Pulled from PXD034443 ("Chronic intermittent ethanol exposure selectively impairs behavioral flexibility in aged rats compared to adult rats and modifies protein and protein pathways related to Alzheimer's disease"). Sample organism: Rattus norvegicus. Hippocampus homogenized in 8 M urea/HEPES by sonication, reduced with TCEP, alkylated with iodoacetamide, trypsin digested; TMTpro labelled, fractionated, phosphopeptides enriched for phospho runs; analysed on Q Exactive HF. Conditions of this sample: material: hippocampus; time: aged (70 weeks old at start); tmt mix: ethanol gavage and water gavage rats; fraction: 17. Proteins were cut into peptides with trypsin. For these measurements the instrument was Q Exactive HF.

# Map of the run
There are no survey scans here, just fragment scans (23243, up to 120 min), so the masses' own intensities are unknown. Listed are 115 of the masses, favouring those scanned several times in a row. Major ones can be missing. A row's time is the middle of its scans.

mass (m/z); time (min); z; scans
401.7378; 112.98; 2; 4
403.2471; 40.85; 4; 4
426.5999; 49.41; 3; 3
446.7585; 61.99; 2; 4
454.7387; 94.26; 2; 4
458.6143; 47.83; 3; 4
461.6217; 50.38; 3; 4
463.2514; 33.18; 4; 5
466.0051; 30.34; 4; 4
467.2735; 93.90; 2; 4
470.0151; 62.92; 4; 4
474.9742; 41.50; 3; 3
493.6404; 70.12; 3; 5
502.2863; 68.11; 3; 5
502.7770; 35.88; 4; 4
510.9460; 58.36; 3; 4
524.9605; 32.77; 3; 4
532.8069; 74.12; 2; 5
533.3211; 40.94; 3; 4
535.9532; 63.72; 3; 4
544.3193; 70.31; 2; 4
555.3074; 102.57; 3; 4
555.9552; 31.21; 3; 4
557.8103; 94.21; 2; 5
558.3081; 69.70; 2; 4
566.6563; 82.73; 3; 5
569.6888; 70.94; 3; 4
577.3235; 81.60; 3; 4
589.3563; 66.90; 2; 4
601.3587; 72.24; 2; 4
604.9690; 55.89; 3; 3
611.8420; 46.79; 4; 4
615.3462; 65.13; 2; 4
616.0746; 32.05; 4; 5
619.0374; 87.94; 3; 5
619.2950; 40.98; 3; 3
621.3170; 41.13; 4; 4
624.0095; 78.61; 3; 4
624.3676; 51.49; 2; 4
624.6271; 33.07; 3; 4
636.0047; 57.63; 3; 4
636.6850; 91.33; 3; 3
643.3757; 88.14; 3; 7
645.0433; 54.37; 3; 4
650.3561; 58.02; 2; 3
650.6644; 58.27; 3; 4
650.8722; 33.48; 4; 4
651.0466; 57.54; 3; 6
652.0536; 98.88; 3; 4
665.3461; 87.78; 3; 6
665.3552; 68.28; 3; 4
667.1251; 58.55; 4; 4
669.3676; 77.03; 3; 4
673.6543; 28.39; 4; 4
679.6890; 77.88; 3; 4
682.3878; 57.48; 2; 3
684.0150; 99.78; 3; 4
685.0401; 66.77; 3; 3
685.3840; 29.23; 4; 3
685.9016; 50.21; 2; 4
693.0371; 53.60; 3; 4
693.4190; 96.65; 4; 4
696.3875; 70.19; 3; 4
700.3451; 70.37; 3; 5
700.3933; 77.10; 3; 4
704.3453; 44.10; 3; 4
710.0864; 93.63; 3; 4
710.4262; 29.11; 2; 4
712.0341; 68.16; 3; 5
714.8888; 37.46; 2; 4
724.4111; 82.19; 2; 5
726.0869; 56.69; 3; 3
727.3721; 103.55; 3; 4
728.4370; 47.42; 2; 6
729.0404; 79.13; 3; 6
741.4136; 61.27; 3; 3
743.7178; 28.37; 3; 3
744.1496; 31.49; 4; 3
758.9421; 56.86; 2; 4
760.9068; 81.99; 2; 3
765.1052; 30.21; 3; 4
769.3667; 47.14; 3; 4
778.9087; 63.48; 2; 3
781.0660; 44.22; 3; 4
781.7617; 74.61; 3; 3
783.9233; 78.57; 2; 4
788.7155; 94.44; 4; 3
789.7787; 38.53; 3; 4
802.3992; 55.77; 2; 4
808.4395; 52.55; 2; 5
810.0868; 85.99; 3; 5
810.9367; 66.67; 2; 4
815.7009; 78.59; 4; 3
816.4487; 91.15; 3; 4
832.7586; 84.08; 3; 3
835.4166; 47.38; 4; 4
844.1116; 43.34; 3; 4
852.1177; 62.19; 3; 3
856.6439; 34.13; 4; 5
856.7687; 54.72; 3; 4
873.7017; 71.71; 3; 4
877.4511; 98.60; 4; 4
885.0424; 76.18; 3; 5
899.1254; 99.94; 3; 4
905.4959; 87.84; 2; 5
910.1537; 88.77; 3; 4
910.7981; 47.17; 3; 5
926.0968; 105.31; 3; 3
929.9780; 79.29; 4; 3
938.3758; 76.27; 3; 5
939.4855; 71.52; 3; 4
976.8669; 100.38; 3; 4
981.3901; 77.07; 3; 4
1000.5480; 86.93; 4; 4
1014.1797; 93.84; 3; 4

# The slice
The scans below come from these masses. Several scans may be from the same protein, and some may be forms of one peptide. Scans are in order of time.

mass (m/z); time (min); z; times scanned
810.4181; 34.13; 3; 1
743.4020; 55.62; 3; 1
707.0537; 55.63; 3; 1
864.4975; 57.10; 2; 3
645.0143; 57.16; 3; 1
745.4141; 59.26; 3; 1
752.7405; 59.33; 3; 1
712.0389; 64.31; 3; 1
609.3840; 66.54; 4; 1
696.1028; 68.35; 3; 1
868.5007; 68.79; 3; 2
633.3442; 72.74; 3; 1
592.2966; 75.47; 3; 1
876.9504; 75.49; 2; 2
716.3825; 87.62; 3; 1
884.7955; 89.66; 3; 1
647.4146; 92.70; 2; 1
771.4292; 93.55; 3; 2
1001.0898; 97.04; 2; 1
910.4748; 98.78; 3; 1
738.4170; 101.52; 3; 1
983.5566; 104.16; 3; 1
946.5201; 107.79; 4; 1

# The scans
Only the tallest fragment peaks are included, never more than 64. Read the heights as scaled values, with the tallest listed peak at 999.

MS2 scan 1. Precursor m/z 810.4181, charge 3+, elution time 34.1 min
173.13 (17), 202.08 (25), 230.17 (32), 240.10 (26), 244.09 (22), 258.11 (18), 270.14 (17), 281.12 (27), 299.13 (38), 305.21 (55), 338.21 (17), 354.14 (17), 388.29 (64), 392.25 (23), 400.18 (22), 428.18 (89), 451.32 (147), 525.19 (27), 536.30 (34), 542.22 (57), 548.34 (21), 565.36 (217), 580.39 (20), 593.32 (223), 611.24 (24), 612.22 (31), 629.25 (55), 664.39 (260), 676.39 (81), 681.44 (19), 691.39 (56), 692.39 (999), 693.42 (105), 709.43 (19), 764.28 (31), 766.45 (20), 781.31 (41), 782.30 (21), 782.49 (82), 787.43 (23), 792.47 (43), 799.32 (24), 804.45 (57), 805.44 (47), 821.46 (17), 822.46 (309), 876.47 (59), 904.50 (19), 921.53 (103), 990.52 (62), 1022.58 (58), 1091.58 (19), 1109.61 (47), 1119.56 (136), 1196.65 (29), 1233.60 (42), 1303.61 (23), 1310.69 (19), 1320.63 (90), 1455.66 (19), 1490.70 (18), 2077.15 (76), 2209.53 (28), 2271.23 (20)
Fragment matches: 451.32 [y1 +K[TMTpro]] | 565.36 [y2 +N] | 693.42 [y3 +Q] | 822.46 [y4 +E] | 921.53 [y5 +V] | 1022.58 [y6 +T] | 1109.61 [y7 +S] | 1196.65 [y8 +S] | 1310.69 [y9 +N] | 392.25 [b1 +[TMTpro]-S] | 536.30 [b3 +GS] | 593.32 [b4 +G] | 692.39 [b5 +V] | 876.47 [b7 +PS] | 990.52 [b8 +N] | 1119.56 [b9 +E] | 1233.60 [b10 +N] | 1320.63 [b11 +S] | 548.34 [y2-NH3] | 676.39 [y3-NH3] | 804.45 [y4-H2O] | 805.44 [y4-NH3] | 904.50 [y5-NH3] | 1303.61 [b11-NH3] | 1490.70 [b13-H2O] | 664.39 [a5] | 202.08 [int(SN)] | 240.10 [int(EQ-H2O)] | 244.09 [int(NE)] | 258.11 [int(EQ)] | 281.12 [int(PSN-H2O)] | 299.13 [int(PSN)] | 428.18 [int(PSNE)] | 542.22 [int(PSNEN)] | 629.25 [int(PSNENS)] | 305.21 [intact tag]
Ranking: {"[TMTpro]-SGSGVPSNENSSTVEQNK[TMTpro]": "99%"}
Protein: Glutamate-rich 5 (Erich5, A0ABK0KZ75)

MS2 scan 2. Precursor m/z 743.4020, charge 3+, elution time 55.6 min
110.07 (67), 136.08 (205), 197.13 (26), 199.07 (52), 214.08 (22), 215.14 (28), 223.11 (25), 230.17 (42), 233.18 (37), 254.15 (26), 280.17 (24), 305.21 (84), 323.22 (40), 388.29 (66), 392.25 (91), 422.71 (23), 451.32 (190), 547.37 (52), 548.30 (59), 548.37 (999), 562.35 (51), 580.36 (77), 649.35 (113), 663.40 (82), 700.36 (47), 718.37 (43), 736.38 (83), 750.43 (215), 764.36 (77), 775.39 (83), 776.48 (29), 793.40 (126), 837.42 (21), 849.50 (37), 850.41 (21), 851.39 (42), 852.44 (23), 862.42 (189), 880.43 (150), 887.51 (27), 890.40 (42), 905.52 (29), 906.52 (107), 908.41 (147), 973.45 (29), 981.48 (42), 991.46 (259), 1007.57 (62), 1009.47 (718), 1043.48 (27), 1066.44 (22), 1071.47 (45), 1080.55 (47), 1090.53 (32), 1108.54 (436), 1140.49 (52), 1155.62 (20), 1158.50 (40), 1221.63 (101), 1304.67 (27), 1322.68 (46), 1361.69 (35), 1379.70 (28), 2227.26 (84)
Fragment matches: 451.32 [y1 +K[TMTpro]] | 548.37 [y2 +P] | 663.40 [y3 +D] | 750.43 [y4 +S] | 849.50 [y5 +V] | 906.52 [y6 +G] | 1007.57 [y7 +T] | 548.30 [b2 +[TMTpro]-NE] | 649.35 [b3 +T] | 736.38 [b4 +S] | 793.40 [b5 +G] | 880.43 [b6 +S] | 1009.47 [b7 +E] | 1108.54 [b8 +V] | 1221.63 [b9 +L] | 1322.68 [b10 +T] | 1379.70 [b11 +G] | 718.37 [b4-H2O] | 775.39 [b5-H2O] | 862.42 [b6-H2O] | 991.46 [b7-H2O] | 1090.53 [b8-H2O] | 1304.67 [b10-H2O] | 1361.69 [b11-H2O] | 852.44 [a6] | 981.48 [a7] | 1080.55 [a8] | 197.13 [int(LT-H2O)] | 215.14 [int(LT)] | 305.21 [intact tag]
Ranking: {"[TMTpro]-NETSGSEVLTGVSDPK[TMTpro]": "99%"}
Protein: Gamma-aminobutyric acid receptor subunit beta-1 (Gabrb1, P15431)

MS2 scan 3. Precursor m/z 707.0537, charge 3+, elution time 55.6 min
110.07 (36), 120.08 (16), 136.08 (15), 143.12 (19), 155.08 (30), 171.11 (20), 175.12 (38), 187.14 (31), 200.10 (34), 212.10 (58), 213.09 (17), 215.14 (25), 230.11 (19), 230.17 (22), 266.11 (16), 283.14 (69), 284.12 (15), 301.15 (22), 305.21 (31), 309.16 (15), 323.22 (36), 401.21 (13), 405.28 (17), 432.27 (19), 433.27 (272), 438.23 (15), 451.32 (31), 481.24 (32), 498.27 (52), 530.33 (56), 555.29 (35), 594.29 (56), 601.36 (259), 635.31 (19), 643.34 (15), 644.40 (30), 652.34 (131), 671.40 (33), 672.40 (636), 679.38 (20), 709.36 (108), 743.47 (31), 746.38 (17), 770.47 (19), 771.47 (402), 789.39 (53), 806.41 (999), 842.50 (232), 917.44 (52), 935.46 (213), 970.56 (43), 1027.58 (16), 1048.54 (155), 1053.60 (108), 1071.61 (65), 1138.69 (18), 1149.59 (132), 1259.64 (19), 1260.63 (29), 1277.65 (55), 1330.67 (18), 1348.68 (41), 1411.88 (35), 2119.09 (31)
Fragment matches: 175.12 [y1 +R] | 401.21 [y3 +PE] | 498.27 [y4 +P] | 555.29 [y5 +G] | 652.34 [y6 +P] | 709.36 [y7 +G] | 806.41 [y8 +P] | 935.46 [y9 +E] | 1048.54 [y10 +L] | 1149.59 [y11 +T] | 1277.65 [y12 +Q] | 1348.68 [y13 +A] | 433.27 [b1 +[TMTpro]-Q] | 530.33 [b2 +P] | 601.36 [b3 +A] | 672.40 [b4 +A] | 771.47 [b5 +V] | 842.50 [b6 +A] | 970.56 [b7 +Q] | 1071.61 [b8 +T] | 481.24 [y4-NH3] | 635.31 [y6-NH3] | 789.39 [y8-NH3] | 917.44 [y9-H2O] | 1259.64 [y12-H2O] | 1260.63 [y12-NH3] | 1330.67 [y13-H2O] | 1053.60 [b8-H2O] | 405.28 [a1] | 644.40 [a4] | 743.47 [a5] | 143.12 [int(AV-CO)] | 155.08 [int(PG)] | 171.11 [int(AV)] | 187.14 [int(TL-CO)] | 200.10 [int(AQ)] | 212.10 [int(GPG)] | 215.14 [int(TL)] | 230.11 [int(QT)] | 266.11 [int(EPG-H2O)] | 283.14 [int(AQT-H2O)] | 284.12 [int(EPG)] | 301.15 [int(AQT)] | 309.16 [int(PGPG)] | 305.21 [intact tag]
Ranking: {"[TMTpro]-QPAAVAQTLEPGPGPPER": "99%"}
Protein: Potassium channel tetramerization domain containing 2 (Kctd2, A0ABK0MAK8)

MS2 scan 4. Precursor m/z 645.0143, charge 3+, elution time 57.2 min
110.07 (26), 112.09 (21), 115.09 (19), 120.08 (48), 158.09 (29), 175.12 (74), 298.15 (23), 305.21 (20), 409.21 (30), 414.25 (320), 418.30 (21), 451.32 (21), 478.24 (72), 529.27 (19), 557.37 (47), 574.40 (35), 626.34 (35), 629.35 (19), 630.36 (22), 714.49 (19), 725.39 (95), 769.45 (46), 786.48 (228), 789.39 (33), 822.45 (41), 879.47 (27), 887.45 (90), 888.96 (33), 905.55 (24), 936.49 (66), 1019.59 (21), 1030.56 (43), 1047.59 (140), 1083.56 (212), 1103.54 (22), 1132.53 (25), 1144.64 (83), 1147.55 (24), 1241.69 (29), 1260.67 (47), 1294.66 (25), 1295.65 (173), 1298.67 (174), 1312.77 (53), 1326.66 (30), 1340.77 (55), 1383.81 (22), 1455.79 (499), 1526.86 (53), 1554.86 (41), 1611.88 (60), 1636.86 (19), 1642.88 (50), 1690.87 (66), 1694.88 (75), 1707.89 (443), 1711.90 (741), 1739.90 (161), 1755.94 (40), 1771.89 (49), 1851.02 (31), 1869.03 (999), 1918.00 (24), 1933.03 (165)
Fragment matches: 175.12 [y1 +R] | 478.24 [y4 +VGM[Oxidation]] | 789.39 [y7 +PVD] | 1147.55 [y11] | 418.30 [b1 +[TMTpro]-L] | 574.40 [b2 +R] | 786.48 [b4 +PD] | 1047.59 [b7 +FGG] | 1144.64 [b8 +P] | 1241.69 [b9 +P] | 1340.77 [b10 +V] | 1455.79 [b11 +D] | 1554.86 [b12 +V] | 1611.88 [b13 +G] | 158.09 [y1-NH3] | 414.25 [y4-CH4SO] | 529.27 [y5-CH4SO] | 725.39 [y7-CH4SO] | 822.45 [y8-CH4SO] | 879.47 [y9-CH4SO] | 936.49 [y10-CH4SO] | 1083.56 [y11-CH4SO] | 557.37 [b2-NH3] | 769.45 [b4-NH3] | 1030.56 [b7-NH3] | 1019.59 [a7] | 1312.77 [a10] | 1526.86 [a12] | 1933.03 [precursor] | 409.21 [int(PPVD)] | 112.09 [imm R-NH3] | 120.08 [imm F] | 305.21 [intact tag]
Ranking: {"[TMTpro]-LRPDFGGPPVDVGM[Oxidation]R": "99%"}
Protein: Gamma-aminobutyric acid receptor subunit beta-1 (Gabrb1, P15431)

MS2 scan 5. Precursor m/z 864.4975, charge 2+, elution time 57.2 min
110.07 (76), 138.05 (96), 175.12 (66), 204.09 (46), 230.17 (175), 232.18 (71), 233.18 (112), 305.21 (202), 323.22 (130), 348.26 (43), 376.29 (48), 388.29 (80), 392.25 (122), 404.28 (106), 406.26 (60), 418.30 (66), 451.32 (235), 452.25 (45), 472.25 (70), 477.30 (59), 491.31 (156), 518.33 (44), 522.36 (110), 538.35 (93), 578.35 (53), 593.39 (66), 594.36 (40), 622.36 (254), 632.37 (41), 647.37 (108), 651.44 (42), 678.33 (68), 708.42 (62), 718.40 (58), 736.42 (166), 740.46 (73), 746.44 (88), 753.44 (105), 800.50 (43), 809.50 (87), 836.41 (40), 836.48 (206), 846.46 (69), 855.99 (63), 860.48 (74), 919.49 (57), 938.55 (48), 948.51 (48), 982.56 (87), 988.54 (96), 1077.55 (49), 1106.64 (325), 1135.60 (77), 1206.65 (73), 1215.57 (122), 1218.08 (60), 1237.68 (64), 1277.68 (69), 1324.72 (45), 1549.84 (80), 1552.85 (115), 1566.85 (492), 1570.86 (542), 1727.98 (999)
Fragment matches: 451.32 [y1 +K[TMTpro]] | 538.35 [y2 +S] | 651.44 [y3 +L] | 809.50 [y5 +GT] | 938.55 [y6 +E] | 1106.64 [y8 +PA] | 1237.68 [y9 +M] | 392.25 [b1 +[TMTpro]-S] | 491.31 [b2 +V] | 622.36 [b3 +M] | 919.49 [b6 +PAE] | 1077.55 [b8 +GT] | 1277.68 [b10 +LS] | 594.36 [a3] | 855.99 [precursor-NH3^2+] | 1727.98 [precursor] | 305.21 [intact tag]
Ranking: {"[TMTpro]-SVMPAEGTLSK[TMTpro]": "98%"}
Protein: RNA-binding protein 34 (Rbm34, Q5M9F1)
Probably co-isolated: [TMTpro]-VNEVNQFAAK[TMTpro], charge 2, m/z 864.50; its peaks: 518.33 [b2] | 522.36 [y2] | 593.39 [y3] | 647.37 [b3] | 740.46 [y4] | 746.44 [b4] | 860.48 [b5] | 982.56 [y6] | 988.54 [b6] | 1135.60 [b7] | 1206.65 [b8] | 1324.72 [y9]

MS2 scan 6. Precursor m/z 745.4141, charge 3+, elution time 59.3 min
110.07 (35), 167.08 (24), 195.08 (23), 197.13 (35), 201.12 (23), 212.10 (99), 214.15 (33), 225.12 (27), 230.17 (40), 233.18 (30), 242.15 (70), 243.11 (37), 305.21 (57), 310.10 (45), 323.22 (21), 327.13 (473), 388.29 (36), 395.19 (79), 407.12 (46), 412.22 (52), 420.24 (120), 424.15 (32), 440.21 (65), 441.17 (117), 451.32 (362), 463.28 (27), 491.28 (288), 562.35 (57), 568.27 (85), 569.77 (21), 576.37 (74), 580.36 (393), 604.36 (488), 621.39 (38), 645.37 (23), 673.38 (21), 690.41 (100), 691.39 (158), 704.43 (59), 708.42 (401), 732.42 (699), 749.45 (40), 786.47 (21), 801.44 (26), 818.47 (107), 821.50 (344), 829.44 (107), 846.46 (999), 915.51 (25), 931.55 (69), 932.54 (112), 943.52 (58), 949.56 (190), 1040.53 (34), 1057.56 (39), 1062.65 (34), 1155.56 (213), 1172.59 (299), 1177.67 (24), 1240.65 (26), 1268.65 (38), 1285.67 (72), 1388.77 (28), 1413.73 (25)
Fragment matches: 451.32 [y1 +K[TMTpro]] | 580.36 [y2 +E] | 708.42 [y3 +Q] | 821.50 [y4 +L] | 949.56 [y5 +Q] | 1062.65 [y6 +I] | 1177.67 [y7 +D] | 1388.77 [y9 +PN] | 420.24 [b1 +[TMTpro]-D] | 491.28 [b2 +A] | 604.36 [b3 +I] | 732.42 [b4 +Q] | 846.46 [b5 +N] | 943.52 [b6 +P] | 1057.56 [b7 +N] | 1172.59 [b8 +D] | 1285.67 [b9 +I] | 1413.73 [b10 +Q] | 562.35 [y2-H2O] | 690.41 [y3-H2O] | 691.39 [y3-NH3] | 931.55 [y5-H2O] | 932.54 [y5-NH3] | 829.44 [b5-NH3] | 1040.53 [b7-NH3] | 1155.56 [b8-NH3] | 1268.65 [b9-NH3] | 463.28 [a2] | 576.37 [a3] | 704.43 [a4] | 818.47 [a5] | 212.10 [int(NP)] | 214.15 [int(IQ-CO)] | 242.15 [int(IQ)] | 243.11 [int(QN)] | 327.13 [int(PND)] | 440.21 [int(PNDI)] | 441.17 [int(NPND)] | 568.27 [int(PNDIQ)] | 305.21 [intact tag]
Ranking: {"[TMTpro]-DAIQNPNDIQLQEK[TMTpro]": "99%"}
Protein: CYFIP related Rac1 interactor A (Cyria, A6HAQ2)

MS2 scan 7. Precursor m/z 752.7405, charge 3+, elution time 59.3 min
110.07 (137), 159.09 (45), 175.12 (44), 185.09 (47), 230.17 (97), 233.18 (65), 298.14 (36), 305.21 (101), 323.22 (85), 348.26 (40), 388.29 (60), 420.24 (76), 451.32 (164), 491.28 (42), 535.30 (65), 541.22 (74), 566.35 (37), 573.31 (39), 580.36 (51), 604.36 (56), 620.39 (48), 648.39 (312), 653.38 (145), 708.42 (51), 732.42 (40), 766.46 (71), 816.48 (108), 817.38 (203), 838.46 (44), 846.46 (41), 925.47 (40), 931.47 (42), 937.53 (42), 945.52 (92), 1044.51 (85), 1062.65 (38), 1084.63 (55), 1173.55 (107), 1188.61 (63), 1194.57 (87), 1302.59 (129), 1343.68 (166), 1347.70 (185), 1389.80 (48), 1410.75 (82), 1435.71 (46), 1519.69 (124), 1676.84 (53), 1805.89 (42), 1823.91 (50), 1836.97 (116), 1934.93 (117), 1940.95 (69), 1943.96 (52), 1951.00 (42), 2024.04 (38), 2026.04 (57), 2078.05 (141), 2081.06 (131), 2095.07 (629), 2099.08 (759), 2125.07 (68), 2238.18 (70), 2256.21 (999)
Fragment matches: 451.32 [y1 +K[TMTpro]] | 580.36 [y2 +E] | 708.42 [y3 +Q] | 1062.65 [y6 +IQL] | 1410.75 [y9 +PND[Cation:Na]] | 1836.97 [y13] | 420.24 [b1 +[TMTpro]-D] | 491.28 [b2 +A] | 604.36 [b3 +I] | 732.42 [b4 +Q] | 846.46 [b5 +N] | 1194.57 [b8 +PND[Cation:Na]] | 1435.71 [b10 +IQ] | 1676.84 [b12 +LQ] | 1805.89 [b13 +E] | 2256.21 [precursor] | 305.21 [intact tag]
Ranking: {"[TMTpro]-DAIQNPNDIQLQEK[TMTpro] + a sodium ion in place of a proton (+21.982 Da) (site open)": "40%"}
Protein: CYFIP related Rac1 interactor A (Cyria, A6HAQ2), if the peptide is right

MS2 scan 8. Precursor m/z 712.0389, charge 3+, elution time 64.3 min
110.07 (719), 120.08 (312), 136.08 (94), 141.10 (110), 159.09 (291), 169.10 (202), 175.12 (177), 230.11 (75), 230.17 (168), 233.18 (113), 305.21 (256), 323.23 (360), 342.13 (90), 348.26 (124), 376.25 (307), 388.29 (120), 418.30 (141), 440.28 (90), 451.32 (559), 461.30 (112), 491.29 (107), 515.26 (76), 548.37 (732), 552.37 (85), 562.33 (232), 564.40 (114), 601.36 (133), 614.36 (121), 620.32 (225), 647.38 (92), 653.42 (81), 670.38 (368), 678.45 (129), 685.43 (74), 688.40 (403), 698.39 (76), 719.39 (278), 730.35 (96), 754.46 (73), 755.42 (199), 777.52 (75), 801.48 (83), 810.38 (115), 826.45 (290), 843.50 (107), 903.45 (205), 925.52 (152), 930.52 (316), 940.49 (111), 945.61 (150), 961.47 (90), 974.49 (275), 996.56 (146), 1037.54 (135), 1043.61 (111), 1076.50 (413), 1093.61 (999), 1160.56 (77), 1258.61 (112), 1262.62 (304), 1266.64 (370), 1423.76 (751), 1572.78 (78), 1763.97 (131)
Fragment matches: 451.32 [y1 +K[TMTpro]] | 548.37 [y2 +P] | 685.43 [y3 +H] | 843.50 [y5 +GT] | 1572.78 [y11] | 491.29 [b1 +[TMTpro]-W] | 562.33 [b2 +A] | 903.45 [b5 +PED] | 974.49 [b6 +A] | 1160.56 [b7 +W] | 342.13 [int(PED)] | 110.07 [imm H] | 159.09 [imm W] | 305.21 [intact tag]
Ranking: {"[TMTpro]-WAPEDAWMGTHPK[TMTpro]": "99%"}
Protein: tRNA-splicing endonuclease subunit SEN15 (Tsen15, A6ICT4)

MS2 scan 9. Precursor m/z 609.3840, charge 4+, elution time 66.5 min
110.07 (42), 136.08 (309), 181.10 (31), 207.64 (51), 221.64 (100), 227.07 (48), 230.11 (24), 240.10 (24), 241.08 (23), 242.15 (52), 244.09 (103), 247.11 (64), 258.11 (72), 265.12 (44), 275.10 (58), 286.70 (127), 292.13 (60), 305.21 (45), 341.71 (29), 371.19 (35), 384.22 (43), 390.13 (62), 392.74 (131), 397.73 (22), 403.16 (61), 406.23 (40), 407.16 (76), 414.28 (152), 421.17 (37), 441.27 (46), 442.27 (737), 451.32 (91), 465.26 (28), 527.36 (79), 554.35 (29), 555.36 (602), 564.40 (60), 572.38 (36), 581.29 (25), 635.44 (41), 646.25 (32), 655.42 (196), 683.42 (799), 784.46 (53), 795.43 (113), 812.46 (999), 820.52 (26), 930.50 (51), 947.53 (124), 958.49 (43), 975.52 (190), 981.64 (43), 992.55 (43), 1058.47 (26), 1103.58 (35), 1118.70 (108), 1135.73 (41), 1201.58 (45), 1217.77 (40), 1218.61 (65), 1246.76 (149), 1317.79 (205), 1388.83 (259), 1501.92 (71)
Fragment matches: 451.32 [y1 +K[TMTpro]] | 564.40 [y2 +L] | 635.44 [y3 +A] | 820.52 [y5 +GQ] | 981.64 [b3 +[TMTpro]-K[TMTpro]LM] | 1118.70 [b4 +H] | 1246.76 [b5 +Q] | 1317.79 [b6 +A] | 1388.83 [b7 +A] | 1501.92 [b8 +L] | 1217.77 [precursor^2+] | 110.07 [imm H] | 305.21 [intact tag]
Ranking: {"[TMTpro]-K[TMTpro]LMHQAALLGQALK[TMTpro]": "99%"}
Protein: Thioredoxin reductase 1, cytoplasmic (Txnrd1, O89049)

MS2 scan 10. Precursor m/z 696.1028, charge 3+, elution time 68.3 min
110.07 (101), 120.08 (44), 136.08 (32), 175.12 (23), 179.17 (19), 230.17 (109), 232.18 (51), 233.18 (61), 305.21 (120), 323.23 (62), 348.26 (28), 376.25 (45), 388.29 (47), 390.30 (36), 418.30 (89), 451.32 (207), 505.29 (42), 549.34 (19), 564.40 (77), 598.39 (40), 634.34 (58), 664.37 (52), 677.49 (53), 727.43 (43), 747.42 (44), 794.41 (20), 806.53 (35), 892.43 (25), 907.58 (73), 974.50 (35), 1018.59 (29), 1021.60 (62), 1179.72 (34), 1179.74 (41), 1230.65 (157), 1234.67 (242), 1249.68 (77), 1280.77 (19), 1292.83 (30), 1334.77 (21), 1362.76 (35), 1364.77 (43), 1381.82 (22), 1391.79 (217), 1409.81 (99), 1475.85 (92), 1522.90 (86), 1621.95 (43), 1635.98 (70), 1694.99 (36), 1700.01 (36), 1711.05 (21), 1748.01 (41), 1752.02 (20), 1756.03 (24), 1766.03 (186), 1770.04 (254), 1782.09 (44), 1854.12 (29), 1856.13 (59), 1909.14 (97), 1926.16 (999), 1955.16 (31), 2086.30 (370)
Fragment matches: 451.32 [y1 +K[TMTpro]] | 564.40 [y2 +L] | 677.49 [y3 +L] | 806.53 [y4 +E] | 907.58 [y5 +T] | 1711.05 [y9] | 376.25 [b1 +[TMTpro]-A] | 505.29 [b2 +E] | 634.34 [b3 +E] | 747.42 [b4 +L] | 1179.72 [b5 +K[TMTpro]] | 1280.77 [b6 +T] | 1409.81 [b7 +E] | 1522.90 [b8 +L] | 1635.98 [b9 +L] | 1391.79 [b7-H2O] | 348.26 [a1] | 1381.82 [a7] | 2086.30 [precursor] | 305.21 [intact tag]
Ranking: {"[TMTpro]-AEELK[TMTpro]TELLK[TMTpro]": "99%"}
Protein: STAM-binding protein (Stambp, Q8R424)

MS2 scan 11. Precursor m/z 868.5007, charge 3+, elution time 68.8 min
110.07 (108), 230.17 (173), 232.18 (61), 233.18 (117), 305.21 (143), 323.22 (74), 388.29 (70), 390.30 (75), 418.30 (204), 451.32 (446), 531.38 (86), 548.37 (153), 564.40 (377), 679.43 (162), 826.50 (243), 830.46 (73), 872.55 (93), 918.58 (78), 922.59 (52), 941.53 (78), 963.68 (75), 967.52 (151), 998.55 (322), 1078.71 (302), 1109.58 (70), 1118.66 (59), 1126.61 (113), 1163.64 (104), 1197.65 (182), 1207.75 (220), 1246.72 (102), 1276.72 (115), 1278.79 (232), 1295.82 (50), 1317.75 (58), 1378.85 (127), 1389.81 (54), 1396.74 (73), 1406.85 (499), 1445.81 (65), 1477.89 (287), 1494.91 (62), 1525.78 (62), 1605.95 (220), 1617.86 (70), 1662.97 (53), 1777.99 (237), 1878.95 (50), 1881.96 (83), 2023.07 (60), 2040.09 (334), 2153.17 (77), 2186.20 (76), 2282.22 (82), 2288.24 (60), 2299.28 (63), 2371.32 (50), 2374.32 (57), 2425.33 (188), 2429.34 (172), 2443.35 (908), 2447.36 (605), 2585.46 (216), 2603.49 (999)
Fragment matches: 451.32 [y1 +K[TMTpro]] | 564.40 [y2 +I] | 679.43 [y3 +D] | 826.50 [y4 +F] | 941.53 [y5 +D] | 998.55 [y6 +G] | 1126.61 [y7 +Q] | 1197.65 [y8 +A] | 1396.74 [y10 +AQ] | 1525.78 [y11 +E] | 2186.20 [y14 +LK[TMTpro]D] | 418.30 [b1 +[TMTpro]-I] | 531.38 [b2 +L] | 963.68 [b3 +K[TMTpro]] | 1078.71 [b4 +D] | 1207.75 [b5 +E] | 1278.79 [b6 +A] | 1406.85 [b7 +Q] | 1477.89 [b8 +A] | 1605.95 [b9 +Q] | 1662.97 [b10 +G] | 1777.99 [b11 +D] | 2040.09 [b13 +FD] | 2153.17 [b14 +I] | 1109.58 [y7-NH3] | 2023.07 [b13-NH3] | 390.30 [a1] | 1378.85 [a7] | 2603.49 [precursor] | 305.21 [intact tag]
Ranking: {"[TMTpro]-ILK[TMTpro]DEAQAQGDFDIK[TMTpro]": "99%"}
Protein: Tudor domain-containing protein 7 (Tdrd7, Q9R1R4)

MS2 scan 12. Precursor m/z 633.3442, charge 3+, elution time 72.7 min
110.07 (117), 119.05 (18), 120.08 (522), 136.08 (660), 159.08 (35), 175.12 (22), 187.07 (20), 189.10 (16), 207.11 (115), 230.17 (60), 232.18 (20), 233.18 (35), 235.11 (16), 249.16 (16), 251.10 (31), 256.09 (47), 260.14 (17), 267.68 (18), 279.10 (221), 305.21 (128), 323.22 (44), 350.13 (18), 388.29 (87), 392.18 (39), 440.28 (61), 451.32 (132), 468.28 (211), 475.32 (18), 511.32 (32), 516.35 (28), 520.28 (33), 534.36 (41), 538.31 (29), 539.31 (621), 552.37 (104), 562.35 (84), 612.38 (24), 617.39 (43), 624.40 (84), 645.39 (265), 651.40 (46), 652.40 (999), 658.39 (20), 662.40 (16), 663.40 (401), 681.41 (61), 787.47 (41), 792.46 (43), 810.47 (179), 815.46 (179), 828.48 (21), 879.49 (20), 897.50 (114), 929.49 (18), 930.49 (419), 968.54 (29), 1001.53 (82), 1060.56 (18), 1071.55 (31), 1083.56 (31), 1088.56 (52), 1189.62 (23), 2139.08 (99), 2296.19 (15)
Fragment matches: no assignments
Ranking: no confident match

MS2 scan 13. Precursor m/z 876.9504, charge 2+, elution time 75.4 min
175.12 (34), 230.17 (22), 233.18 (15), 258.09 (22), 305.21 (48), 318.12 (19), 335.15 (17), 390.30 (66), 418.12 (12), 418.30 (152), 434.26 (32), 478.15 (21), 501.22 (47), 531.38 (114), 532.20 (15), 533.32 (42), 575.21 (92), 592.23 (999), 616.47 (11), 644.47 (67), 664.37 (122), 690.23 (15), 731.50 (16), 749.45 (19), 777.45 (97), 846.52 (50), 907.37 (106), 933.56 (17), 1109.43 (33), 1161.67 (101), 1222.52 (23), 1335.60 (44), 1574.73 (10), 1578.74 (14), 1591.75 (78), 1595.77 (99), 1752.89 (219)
Fragment matches: 175.12 [y1 +R] | 335.15 [y2 +C[Carbamidomethyl]] | 592.23 [y4 +PC[Carbamidomethyl]] | 907.37 [y7 +SLD] | 1109.43 [y9 +SD] | 1222.52 [y10 +I] | 1335.60 [y11 +L] | 418.30 [b1 +[TMTpro]-I] | 531.38 [b2 +L] | 644.47 [b3 +I] | 731.50 [b4 +S] | 846.52 [b5 +D] | 933.56 [b6 +S] | 1161.67 [b8 +LD] | 318.12 [y2-NH3] | 478.15 [y3-NH3] | 575.21 [y4-NH3] | 690.23 [y5-NH3] | 390.30 [a1] | 616.47 [a3] | 1752.89 [precursor] | 258.09 [int(PC[Carbamidomethyl])] | 418.12 [int(PC[Carbamidomethyl]C[Carbamidomethyl])] | 305.21 [intact tag]
Ranking: {"[TMTpro]-ILISDSLDPC[Carbamidomethyl]C[Carbamidomethyl]R": "99%"}
Protein: D-3-phosphoglycerate dehydrogenase (Phgdh, O08651)

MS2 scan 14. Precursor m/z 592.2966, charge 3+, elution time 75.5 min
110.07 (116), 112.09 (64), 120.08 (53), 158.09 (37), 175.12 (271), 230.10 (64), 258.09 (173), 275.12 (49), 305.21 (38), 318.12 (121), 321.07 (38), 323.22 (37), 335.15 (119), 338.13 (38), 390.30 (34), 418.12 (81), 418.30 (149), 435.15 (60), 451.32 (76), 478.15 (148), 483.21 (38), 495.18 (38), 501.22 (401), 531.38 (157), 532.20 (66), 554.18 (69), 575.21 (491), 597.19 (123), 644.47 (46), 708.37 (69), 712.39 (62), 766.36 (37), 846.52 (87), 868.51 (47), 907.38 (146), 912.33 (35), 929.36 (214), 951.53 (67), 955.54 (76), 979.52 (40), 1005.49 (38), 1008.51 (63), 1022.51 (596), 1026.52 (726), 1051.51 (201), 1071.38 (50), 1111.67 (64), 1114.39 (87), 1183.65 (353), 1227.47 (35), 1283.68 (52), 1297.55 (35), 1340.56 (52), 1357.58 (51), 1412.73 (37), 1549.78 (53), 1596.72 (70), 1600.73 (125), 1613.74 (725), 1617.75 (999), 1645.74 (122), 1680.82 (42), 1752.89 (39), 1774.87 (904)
Compared with scan 13, the neutral mass is about 21.98 Da heavier. Recurring here: scan 13's b1, b2, b3, y1, y2 and y7. Moved by the same mass: that scan's b5 to 868.51, b6 to 955.54, b8 to 1183.65, y11 to 1357.58.
Fragment matches: 175.12 [y1 +R] | 335.15 [y2 +C[Carbamidomethyl]] | 495.18 [y3 +C[Carbamidomethyl]] | 907.38 [y7] | 1357.58 [y11] | 418.30 [b1 +[TMTpro]-I] | 531.38 [b2 +L] | 644.47 [b3 +I] | 868.51 [b5 +SD[Cation:Na]] | 955.54 [b6 +S] | 1183.65 [b8 +LD] | 158.09 [y1-NH3] | 318.12 [y2-NH3] | 478.15 [y3-NH3] | 575.21 [y4-NH3] | 1114.39 [y9-NH3] | 1227.47 [y10-NH3] | 1340.56 [y11-NH3] | 390.30 [a1] | 1774.87 [precursor] | 338.13 [int(ISD[Cation:Na])] | 418.12 [int(PC[Carbamidomethyl]C[Carbamidomethyl])] | 112.09 [imm R-NH3] | 305.21 [intact tag]
Ranking: {"[TMTpro]-ILISDSLDPC[Carbamidomethyl]C[Carbamidomethyl]R + a sodium ion in place of a proton (+21.982 Da) (site open)": "90%"}
Protein: D-3-phosphoglycerate dehydrogenase (Phgdh, O08651)

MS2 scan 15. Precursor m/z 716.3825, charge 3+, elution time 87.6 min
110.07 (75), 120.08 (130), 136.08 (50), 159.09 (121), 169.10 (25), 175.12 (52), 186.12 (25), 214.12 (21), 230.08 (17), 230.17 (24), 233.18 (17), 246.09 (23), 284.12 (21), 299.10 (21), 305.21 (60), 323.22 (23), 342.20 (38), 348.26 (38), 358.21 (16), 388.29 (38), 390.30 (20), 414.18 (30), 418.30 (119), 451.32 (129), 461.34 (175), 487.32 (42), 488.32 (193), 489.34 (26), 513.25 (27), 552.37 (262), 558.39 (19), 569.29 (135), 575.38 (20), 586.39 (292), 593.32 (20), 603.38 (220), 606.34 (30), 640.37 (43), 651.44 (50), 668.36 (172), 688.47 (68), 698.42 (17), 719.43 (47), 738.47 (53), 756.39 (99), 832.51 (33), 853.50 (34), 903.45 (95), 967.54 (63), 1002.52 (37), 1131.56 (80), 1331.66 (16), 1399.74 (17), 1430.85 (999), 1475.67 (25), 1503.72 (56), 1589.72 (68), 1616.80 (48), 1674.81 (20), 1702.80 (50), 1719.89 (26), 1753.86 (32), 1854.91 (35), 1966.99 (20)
Fragment matches: 451.32 [y1 +K[TMTpro]] | 552.37 [y2 +T] | 651.44 [y3 +V] | 738.47 [y4 +S] | 853.50 [y5 +D] | 967.54 [y6 +N] | 418.30 [b1 +[TMTpro]-L] | 569.29 [b2 +C[Trioxidation]] | 668.36 [b3 +V] | 390.30 [a1] | 640.37 [a3] | 414.18 [int(PAMN)] | 513.25 [int(PAMNV)] | 305.21 [intact tag]
Ranking: {"[TMTpro]-LC[Trioxidation]VPAMNVNDSVTK[TMTpro]": "90%"}
Protein: S-adenosylhomocysteine hydrolase-like protein 1 (Ahcyl1, B5DFN2)

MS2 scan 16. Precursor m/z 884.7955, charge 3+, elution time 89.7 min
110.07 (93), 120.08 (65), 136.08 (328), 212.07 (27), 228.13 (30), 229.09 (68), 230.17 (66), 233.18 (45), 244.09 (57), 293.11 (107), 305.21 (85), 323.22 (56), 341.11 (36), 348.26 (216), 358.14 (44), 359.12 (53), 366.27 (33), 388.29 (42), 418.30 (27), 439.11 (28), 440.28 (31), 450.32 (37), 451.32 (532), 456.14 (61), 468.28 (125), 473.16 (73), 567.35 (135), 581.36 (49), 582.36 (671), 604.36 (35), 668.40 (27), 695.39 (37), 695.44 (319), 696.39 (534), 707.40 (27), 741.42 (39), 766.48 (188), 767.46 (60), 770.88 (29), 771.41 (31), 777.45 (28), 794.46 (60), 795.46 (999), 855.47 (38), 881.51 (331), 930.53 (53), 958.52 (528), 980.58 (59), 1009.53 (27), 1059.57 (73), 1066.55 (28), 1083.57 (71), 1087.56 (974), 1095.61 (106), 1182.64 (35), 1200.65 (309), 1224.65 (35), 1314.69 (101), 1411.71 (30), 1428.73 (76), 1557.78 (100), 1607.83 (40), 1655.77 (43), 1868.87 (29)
Fragment matches: 451.32 [y1 +K[TMTpro]] | 582.36 [y2 +M] | 695.44 [y3 +L] | 766.48 [y4 +A] | 881.51 [y5 +D] | 980.58 [y6 +V] | 1095.61 [y7 +D] | 1224.65 [y8 +E] | 468.28 [b1 +[TMTpro]-Y] | 567.35 [b2 +V] | 696.39 [b3 +E] | 795.46 [b4 +V] | 958.52 [b5 +Y] | 1087.56 [b6 +E] | 1200.65 [b7 +I] | 1314.69 [b8 +N] | 1428.73 [b9 +N] | 1557.78 [b10 +E] | 777.45 [b4-H2O] | 1182.64 [b7-H2O] | 1411.71 [b9-NH3] | 1655.77 [b11-NH3] | 440.28 [a1] | 668.40 [a3] | 767.46 [a4] | 930.53 [a5] | 1059.57 [a6] | 228.13 [int(IN)] | 229.09 [int(NN)] | 244.09 [int(NE)] | 293.11 [int(YE)] | 341.11 [int(NED-H2O)] | 358.14 [int(NNE)] | 359.12 [int(NED)] | 473.16 [int(NNED)] | 136.08 [imm Y] | 305.21 [intact tag]
Ranking: {"[TMTpro]-YVEVYEINNEDVDALMK[TMTpro]": "99%"}
Protein: G-rich sequence factor 1 (Grsf1, A0A8I6G4I5)

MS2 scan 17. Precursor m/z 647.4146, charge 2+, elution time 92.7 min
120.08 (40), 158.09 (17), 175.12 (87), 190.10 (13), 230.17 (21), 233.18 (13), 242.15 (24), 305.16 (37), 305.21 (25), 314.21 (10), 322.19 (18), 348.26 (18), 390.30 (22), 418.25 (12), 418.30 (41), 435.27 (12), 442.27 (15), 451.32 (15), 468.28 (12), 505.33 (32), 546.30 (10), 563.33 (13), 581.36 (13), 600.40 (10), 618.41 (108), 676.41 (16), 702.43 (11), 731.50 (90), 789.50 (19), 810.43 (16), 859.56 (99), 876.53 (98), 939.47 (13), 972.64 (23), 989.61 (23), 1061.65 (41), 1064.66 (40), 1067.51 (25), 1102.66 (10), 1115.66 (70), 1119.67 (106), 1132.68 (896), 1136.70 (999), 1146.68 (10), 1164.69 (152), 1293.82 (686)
Fragment matches: 175.12 [y1 +R] | 322.19 [y2 +F] | 435.27 [y3 +I] | 563.33 [y4 +Q] | 676.41 [y5 +I] | 789.50 [y6 +L] | 876.53 [y7 +S] | 418.30 [b1 +[TMTpro]-I] | 505.33 [b2 +S] | 618.41 [b3 +L] | 731.50 [b4 +I] | 859.56 [b5 +Q] | 972.64 [b6 +I] | 158.09 [y1-NH3] | 305.16 [y2-NH3] | 418.25 [y3-NH3] | 546.30 [y4-NH3] | 600.40 [b3-H2O] | 390.30 [a1] | 1293.82 [precursor] | 120.08 [imm F] | 305.21 [intact tag]
Ranking: {"[TMTpro]-ISLIQIFR": "99%"}
Protein: Pre-mRNA-processing-splicing factor 8 (Prpf8, G3V6H2)

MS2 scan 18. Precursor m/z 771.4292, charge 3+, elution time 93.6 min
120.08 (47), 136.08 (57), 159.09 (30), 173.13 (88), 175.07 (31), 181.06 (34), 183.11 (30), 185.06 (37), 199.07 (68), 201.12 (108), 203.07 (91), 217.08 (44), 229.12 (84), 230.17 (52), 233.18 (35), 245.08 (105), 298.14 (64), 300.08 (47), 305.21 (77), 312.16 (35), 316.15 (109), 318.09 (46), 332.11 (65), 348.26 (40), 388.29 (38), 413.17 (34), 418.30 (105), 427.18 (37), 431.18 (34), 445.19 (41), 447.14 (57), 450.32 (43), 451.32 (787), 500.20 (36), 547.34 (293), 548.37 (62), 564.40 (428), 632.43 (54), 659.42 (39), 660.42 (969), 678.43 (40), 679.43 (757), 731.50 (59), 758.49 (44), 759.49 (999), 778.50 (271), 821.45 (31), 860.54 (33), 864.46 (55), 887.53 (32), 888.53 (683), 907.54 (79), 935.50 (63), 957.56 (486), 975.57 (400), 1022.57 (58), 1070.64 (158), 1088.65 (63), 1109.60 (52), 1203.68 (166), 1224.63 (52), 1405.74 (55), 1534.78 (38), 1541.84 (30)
Fragment matches: 451.32 [y1 +K[TMTpro]] | 564.40 [y2 +L] | 679.43 [y3 +D] | 778.50 [y4 +V] | 907.54 [y5 +E] | 1022.57 [y6 +D] | 1109.60 [y7 +S] | 1224.63 [y8 +D] | 418.30 [b1 +[TMTpro]-L] | 547.34 [b2 +E] | 660.42 [b3 +L] | 759.49 [b4 +V] | 888.53 [b5 +E] | 975.57 [b6 +S] | 1088.65 [b7 +L] | 1203.68 [b8 +D] | 1405.74 [b10 +SD] | 1534.78 [b11 +E] | 957.56 [b6-H2O] | 1070.64 [b7-H2O] | 632.43 [a3] | 731.50 [a4] | 860.54 [a5] | 173.13 [int(SL-CO)] | 175.07 [int(DS-CO)] | 183.11 [int(SL-H2O)] | 185.06 [int(DS-H2O)] | 199.07 [int(ES-H2O)] | 201.12 [int(SL)] | 203.07 [int(DS)] | 217.08 [int(ES)] | 229.12 [int(VE)] | 245.08 [int(DE)] | 298.14 [int(VES-H2O)] | 300.08 [int(DSD-H2O)] | 316.15 [int(VES)] | 318.09 [int(DSD)] | 332.11 [int(SDE)] | 431.18 [int(LDSD)] | 445.19 [int(ESLD)] | 447.14 [int(DSDE)] | 305.21 [intact tag]
Ranking: {"[TMTpro]-LELVESLDSDEVDLK[TMTpro]": "99%"}
Protein: Neuron navigator 1 (Nav1, D4A5I4)

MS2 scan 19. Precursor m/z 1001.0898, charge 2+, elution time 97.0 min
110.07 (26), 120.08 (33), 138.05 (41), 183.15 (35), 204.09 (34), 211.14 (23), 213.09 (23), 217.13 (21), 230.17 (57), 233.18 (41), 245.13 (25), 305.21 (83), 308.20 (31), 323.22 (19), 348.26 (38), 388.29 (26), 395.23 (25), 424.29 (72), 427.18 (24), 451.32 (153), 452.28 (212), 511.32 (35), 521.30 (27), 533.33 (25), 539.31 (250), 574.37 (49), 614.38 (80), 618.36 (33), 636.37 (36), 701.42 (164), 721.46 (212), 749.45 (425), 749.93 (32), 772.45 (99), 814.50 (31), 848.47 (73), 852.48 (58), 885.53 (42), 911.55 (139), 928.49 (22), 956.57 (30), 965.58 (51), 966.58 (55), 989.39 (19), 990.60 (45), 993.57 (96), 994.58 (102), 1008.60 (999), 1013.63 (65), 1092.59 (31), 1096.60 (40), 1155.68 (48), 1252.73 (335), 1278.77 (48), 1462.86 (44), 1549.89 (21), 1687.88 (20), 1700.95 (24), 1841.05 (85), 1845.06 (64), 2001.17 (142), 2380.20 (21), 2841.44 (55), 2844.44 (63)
Fragment matches: 451.32 [y1 +K[TMTpro]] | 614.38 [y2 +Y] | 701.42 [y3 +S] | 814.50 [y4 +L] | 911.55 [y5 +P] | 1008.60 [y6 +P] | 1155.68 [y7 +F] | 1252.73 [y8 +P] | 1462.86 [y10 +PI] | 1549.89 [y11 +S] | 452.28 [b1 +[TMTpro]-F] | 539.31 [b2 +S] | 636.37 [b3 +P] | 749.45 [b4 +I] | 993.57 [b6 +PF] | 990.60 [y6-H2O] | 521.30 [b2-H2O] | 618.36 [b3-H2O] | 424.29 [a1] | 511.32 [a2] | 721.46 [a4] | 965.58 [a6] | 2001.17 [precursor] | 183.15 [int(PI-CO)] | 211.14 [int(PI)] | 217.13 [int(PF-CO)] | 245.13 [int(PF)] | 308.20 [int(PIP)] | 395.23 [int(SPIP)] | 120.08 [imm F] | 305.21 [intact tag] | 966.58 [a6 isotope] | 994.58 [b6 isotope]
Ranking: {"[TMTpro]-FSPIPFPPLSYK[TMTpro]": "99%"}
Protein: Pre-mRNA-processing-splicing factor 8 (Prpf8, G3V6H2)

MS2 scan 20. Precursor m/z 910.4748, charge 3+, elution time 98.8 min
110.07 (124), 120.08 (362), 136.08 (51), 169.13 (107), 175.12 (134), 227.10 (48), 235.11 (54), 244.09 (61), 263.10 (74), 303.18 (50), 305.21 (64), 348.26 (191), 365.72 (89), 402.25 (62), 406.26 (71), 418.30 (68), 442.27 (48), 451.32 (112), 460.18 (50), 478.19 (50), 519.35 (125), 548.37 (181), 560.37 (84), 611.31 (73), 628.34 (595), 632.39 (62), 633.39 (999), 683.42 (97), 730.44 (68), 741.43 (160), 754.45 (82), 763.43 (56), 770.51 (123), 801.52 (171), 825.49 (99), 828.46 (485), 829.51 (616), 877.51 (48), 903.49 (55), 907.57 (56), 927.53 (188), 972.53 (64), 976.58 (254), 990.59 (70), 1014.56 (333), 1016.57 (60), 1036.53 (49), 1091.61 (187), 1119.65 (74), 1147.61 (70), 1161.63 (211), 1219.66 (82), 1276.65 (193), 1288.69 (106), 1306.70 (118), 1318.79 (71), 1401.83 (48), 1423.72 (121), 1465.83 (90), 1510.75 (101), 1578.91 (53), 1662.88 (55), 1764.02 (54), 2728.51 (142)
Fragment matches: 175.12 [y1 +R] | 303.18 [y2 +Q] | 402.25 [y3 +V] | 628.34 [y5 +PE] | 741.43 [y6 +L] | 828.46 [y7 +S] | 927.53 [y8 +V] | 1014.56 [y9 +S] | 1161.63 [y10 +F] | 1276.65 [y11 +D] | 1423.72 [y12 +F] | 1510.75 [y13 +S] | 406.26 [b1 +[TMTpro]-T] | 519.35 [b2 +L] | 633.39 [b3 +N] | 730.44 [b4 +P] | 829.51 [b5 +V] | 976.58 [b6 +F] | 1091.61 [b7 +D] | 1219.66 [b8 +Q] | 1306.70 [b9 +S] | 611.31 [y5-NH3] | 1288.69 [b9-H2O] | 801.52 [a5] | 227.10 [int(PE)] | 235.11 [int(SF)] | 244.09 [int(DQ)] | 263.10 [int(FD)] | 478.19 [int(FDQS)] | 120.08 [imm F] | 305.21 [intact tag]
Ranking: {"[TMTpro]-TLNPVFDQSFDFSVSLPEVQR": "99%"}
Protein: Extended synaptotagmin 2 (Esyt2, A0ABK0L8J3)

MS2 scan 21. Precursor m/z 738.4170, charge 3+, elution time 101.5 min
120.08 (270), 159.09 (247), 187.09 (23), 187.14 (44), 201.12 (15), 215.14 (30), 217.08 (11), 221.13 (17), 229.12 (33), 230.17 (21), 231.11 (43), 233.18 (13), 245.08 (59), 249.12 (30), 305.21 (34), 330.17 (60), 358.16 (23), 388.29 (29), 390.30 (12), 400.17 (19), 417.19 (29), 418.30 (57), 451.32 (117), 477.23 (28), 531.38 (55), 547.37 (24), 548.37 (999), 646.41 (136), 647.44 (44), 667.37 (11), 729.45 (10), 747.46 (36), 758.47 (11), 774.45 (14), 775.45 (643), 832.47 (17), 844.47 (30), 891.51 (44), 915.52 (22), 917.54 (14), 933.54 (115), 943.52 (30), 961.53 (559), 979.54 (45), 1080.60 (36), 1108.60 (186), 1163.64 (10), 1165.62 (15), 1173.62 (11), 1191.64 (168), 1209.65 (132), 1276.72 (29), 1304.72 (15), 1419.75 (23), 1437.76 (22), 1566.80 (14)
Fragment matches: 451.32 [y1 +K[TMTpro]] | 548.37 [y2 +P] | 647.44 [y3 +V] | 891.51 [y5 +DE] | 418.30 [b1 +[TMTpro]-L] | 531.38 [b2 +L] | 646.41 [b3 +D] | 775.45 [b4 +E] | 961.53 [b5 +W] | 1108.60 [b6 +F] | 1209.65 [b7 +T] | 1437.76 [b9 +LD] | 1566.80 [b10 +E] | 758.47 [y4-H2O] | 943.52 [b5-H2O] | 1191.64 [b7-H2O] | 1304.72 [b8-H2O] | 1419.75 [b9-H2O] | 390.30 [a1] | 747.46 [a4] | 933.54 [a5] | 1080.60 [a6] | 187.14 [int(TL-CO)] | 201.12 [int(LD-CO)] | 215.14 [int(TL)] | 217.08 [int(DE-CO)] | 221.13 [int(FT-CO)] | 229.12 [int(LD)] | 231.11 [int(FT-H2O)] | 245.08 [int(DE)] | 249.12 [int(FT)] | 330.17 [int(TLD)] | 358.16 [int(LDE)] | 477.23 [int(FTLD)] | 120.08 [imm F] | 159.09 [imm W] | 305.21 [intact tag]
Ranking: {"[TMTpro]-LLDEWFTLDEVPK[TMTpro]": "99%"}
Protein: Extended synaptotagmin 2 (Esyt2, A0ABK0L8J3)

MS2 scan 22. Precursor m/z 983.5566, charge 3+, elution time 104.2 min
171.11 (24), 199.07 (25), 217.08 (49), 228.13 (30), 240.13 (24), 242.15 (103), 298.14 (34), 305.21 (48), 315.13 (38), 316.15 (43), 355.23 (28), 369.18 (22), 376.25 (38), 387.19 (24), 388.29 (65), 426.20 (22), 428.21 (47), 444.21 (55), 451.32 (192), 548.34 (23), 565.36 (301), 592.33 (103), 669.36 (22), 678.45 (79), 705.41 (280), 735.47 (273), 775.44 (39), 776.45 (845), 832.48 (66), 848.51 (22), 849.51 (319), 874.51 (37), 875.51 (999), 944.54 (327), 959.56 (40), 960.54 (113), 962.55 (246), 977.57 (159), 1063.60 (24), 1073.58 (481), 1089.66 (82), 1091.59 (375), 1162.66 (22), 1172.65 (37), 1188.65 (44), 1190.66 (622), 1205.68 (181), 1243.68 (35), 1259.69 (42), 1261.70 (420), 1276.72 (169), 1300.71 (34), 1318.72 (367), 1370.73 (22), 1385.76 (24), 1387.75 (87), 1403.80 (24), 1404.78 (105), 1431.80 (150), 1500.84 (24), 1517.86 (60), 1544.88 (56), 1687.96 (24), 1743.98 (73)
Fragment matches: 451.32 [y1 +K[TMTpro]] | 565.36 [y2 +N] | 678.45 [y3 +L] | 735.47 [y4 +G] | 849.51 [y5 +N] | 977.57 [y6 +Q] | 1205.68 [y8 +DL] | 1276.72 [y9 +A] | 1404.78 [y10 +Q] | 1517.86 [y11 +L] | 1687.96 [y13 +GL] | 1243.68 [y21^2+] | 376.25 [b1 +[TMTpro]-A] | 592.33 [b3 +SE] | 705.41 [b4 +L] | 776.45 [b5 +A] | 875.51 [b6 +V] | 962.55 [b7 +S] | 1091.59 [b8 +E] | 1190.66 [b9 +V] | 1261.70 [b10 +A] | 1318.72 [b11 +G] | 1431.80 [b12 +L] | 1544.88 [b13 +L] | 1743.98 [b15 +QA] | 548.34 [y2-NH3] | 832.48 [y5-NH3] | 960.54 [y6-NH3] | 1188.65 [y8-NH3] | 1259.69 [y9-NH3] | 1387.75 [y10-NH3] | 1500.84 [y11-NH3] | 944.54 [b7-H2O] | 1073.58 [b8-H2O] | 1172.65 [b9-H2O] | 1300.71 [b11-H2O] | 1063.60 [a8] | 1162.66 [a9] | 1403.80 [a12] | 171.11 [int(AV)] | 199.07 [int(SE-H2O)] | 217.08 [int(SE)] | 228.13 [int(LN)] | 242.15 [int(LQ)] | 298.14 [int(VSE-H2O)] | 315.13 [int(QAD)] | 316.15 [int(VSE)] | 355.23 [int(LLQ)] | 387.19 [int(AVSE)] | 428.21 [int(LQAD)] | 305.21 [intact tag]
Ranking: {"[TMTpro]-ASELAVSEVAGLLQADLQNGLNK[TMTpro]": "99%"}
Protein: Calcium-transporting ATPase type 2C member 1 (Atp2c1, Q64566)

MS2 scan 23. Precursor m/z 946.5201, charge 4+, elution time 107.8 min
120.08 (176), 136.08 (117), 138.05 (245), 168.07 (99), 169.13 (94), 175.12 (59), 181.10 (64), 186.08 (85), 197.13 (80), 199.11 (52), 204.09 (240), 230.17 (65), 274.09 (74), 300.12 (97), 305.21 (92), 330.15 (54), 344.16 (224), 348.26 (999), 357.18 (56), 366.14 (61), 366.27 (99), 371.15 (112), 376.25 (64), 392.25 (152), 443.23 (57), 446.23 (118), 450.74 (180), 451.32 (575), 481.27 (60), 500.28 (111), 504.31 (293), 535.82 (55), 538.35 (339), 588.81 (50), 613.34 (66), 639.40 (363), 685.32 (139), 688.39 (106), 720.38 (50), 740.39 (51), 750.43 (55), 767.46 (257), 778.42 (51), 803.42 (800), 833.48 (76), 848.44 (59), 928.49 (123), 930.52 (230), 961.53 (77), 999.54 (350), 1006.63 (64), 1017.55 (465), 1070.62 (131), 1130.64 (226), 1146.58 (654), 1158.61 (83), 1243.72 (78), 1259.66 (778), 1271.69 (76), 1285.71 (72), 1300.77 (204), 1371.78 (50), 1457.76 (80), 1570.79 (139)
Fragment matches: 451.32 [y1 +K[TMTpro]] | 538.35 [y2 +S] | 639.40 [y3 +T] | 767.46 [y4 +Q] | 930.52 [y5 +Y] | 1017.55 [y6 +S] | 1130.64 [y7 +L] | 1243.72 [y8 +L] | 1371.78 [y9 +Q] | 376.25 [b1 +[TMTpro]-A] | 504.31 [b2 +Q] | 688.39 [b4 +PS] | 803.42 [b5 +D] | 999.54 [b7 +PV] | 1146.58 [b8 +M[Oxidation]] | 1259.66 [b9 +L] | 1457.76 [b11 +PT] | 750.43 [y4-NH3] | 500.28 [y6-H2O^2+] | 1570.79 [b12-H2O] | 348.26 [a1] | 169.13 [int(PV-CO)] | 181.10 [int(PT-H2O)] | 197.13 [int(PV)] | 199.11 [int(PT)] | 300.12 [int(PSD)] | 330.15 [int(PTM)] | 344.16 [int(PVM[Oxidation])] | 357.18 [int(EAGV)] | 443.23 [int(LPTM)] | 613.34 [int(PTMIGL)] | 136.08 [imm Y] | 305.21 [intact tag]
Ranking: {"[TMTpro]-AQPSDPVM[Oxidation]LPTMIGLLAEAGVQLLSYQTSK[TMTpro]": "99%"}
Protein: D-3-phosphoglycerate dehydrogenase (Phgdh, O08651)

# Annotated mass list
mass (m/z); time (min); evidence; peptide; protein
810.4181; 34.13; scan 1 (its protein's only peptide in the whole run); [TMTpro]-SGSGVPSNENSSTVEQNK[TMTpro]; Erich5 (rests on one peptide)
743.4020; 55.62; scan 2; [TMTpro]-NETSGSEVLTGVSDPK[TMTpro]; Gabrb1
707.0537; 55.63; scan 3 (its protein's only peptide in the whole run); [TMTpro]-QPAAVAQTLEPGPGPPER; Kctd2 (rests on one peptide)
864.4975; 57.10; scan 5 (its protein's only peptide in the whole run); [TMTpro]-SVMPAEGTLSK[TMTpro]; Rbm34 (rests on one peptide)
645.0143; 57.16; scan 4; [TMTpro]-LRPDFGGPPVDVGM[Oxidation]R; Gabrb1
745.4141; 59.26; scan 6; [TMTpro]-DAIQNPNDIQLQEK[TMTpro]; Cyria
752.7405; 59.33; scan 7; [TMTpro]-DAIQNPNDIQLQEK[TMTpro] + a sodium ion in place of a proton (+21.982 Da) (site open) (only a guess); Cyria, if the peptide is right
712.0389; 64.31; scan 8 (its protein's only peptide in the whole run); [TMTpro]-WAPEDAWMGTHPK[TMTpro]; Tsen15 (rests on one peptide)
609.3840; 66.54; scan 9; [TMTpro]-K[TMTpro]LMHQAALLGQALK[TMTpro]; Txnrd1
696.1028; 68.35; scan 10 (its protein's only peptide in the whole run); [TMTpro]-AEELK[TMTpro]TELLK[TMTpro]; Stambp (rests on one peptide)
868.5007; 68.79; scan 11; [TMTpro]-ILK[TMTpro]DEAQAQGDFDIK[TMTpro]; Tdrd7
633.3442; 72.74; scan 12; unknown; -
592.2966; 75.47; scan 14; [TMTpro]-ILISDSLDPC[Carbamidomethyl]C[Carbamidomethyl]R plus a sodium ion in place of a proton (+21.982 Da), site not determined; Phgdh
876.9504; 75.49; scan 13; [TMTpro]-ILISDSLDPC[Carbamidomethyl]C[Carbamidomethyl]R; Phgdh
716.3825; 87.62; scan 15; [TMTpro]-LC[Trioxidation]VPAMNVNDSVTK[TMTpro]; Ahcyl1
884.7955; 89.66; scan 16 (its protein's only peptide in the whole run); [TMTpro]-YVEVYEINNEDVDALMK[TMTpro]; Grsf1 (rests on one peptide)
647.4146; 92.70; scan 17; [TMTpro]-ISLIQIFR; Prpf8
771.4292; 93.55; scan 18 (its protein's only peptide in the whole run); [TMTpro]-LELVESLDSDEVDLK[TMTpro]; Nav1 (rests on one peptide)
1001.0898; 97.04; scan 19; [TMTpro]-FSPIPFPPLSYK[TMTpro]; Prpf8
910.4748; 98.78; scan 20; [TMTpro]-TLNPVFDQSFDFSVSLPEVQR; Esyt2
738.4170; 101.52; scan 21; [TMTpro]-LLDEWFTLDEVPK[TMTpro]; Esyt2
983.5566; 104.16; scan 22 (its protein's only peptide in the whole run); [TMTpro]-ASELAVSEVAGLLQADLQNGLNK[TMTpro]; Atp2c1 (rests on one peptide)
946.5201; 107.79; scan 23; [TMTpro]-AQPSDPVM[Oxidation]LPTMIGLLAEAGVQLLSYQTSK[TMTpro]; Phgdh

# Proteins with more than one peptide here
- Scans 2 and 4: 2 peptides of Gamma-aminobutyric acid receptor subunit beta-1 (Gabrb1, P15431). These scans cover residues 52-66 and 376-391 of its 474 residues.
- Scans 13, 14 and 23: 2 peptides of D-3-phosphoglycerate dehydrogenase (Phgdh, O08651). These scans cover residues 9-20 and 470-499 of its 533 residues.
- Scans 17 and 19: 2 peptides of Pre-mRNA-processing-splicing factor 8 (Prpf8, G3V6H2). These scans cover residues 822-833 and 1571-1578 of its 2335 residues.
- Scans 20 and 21: 2 peptides of Extended synaptotagmin 2 (Esyt2, A0ABK0L8J3). These scans cover residues 408-420 and 826-846 of its 900 residues.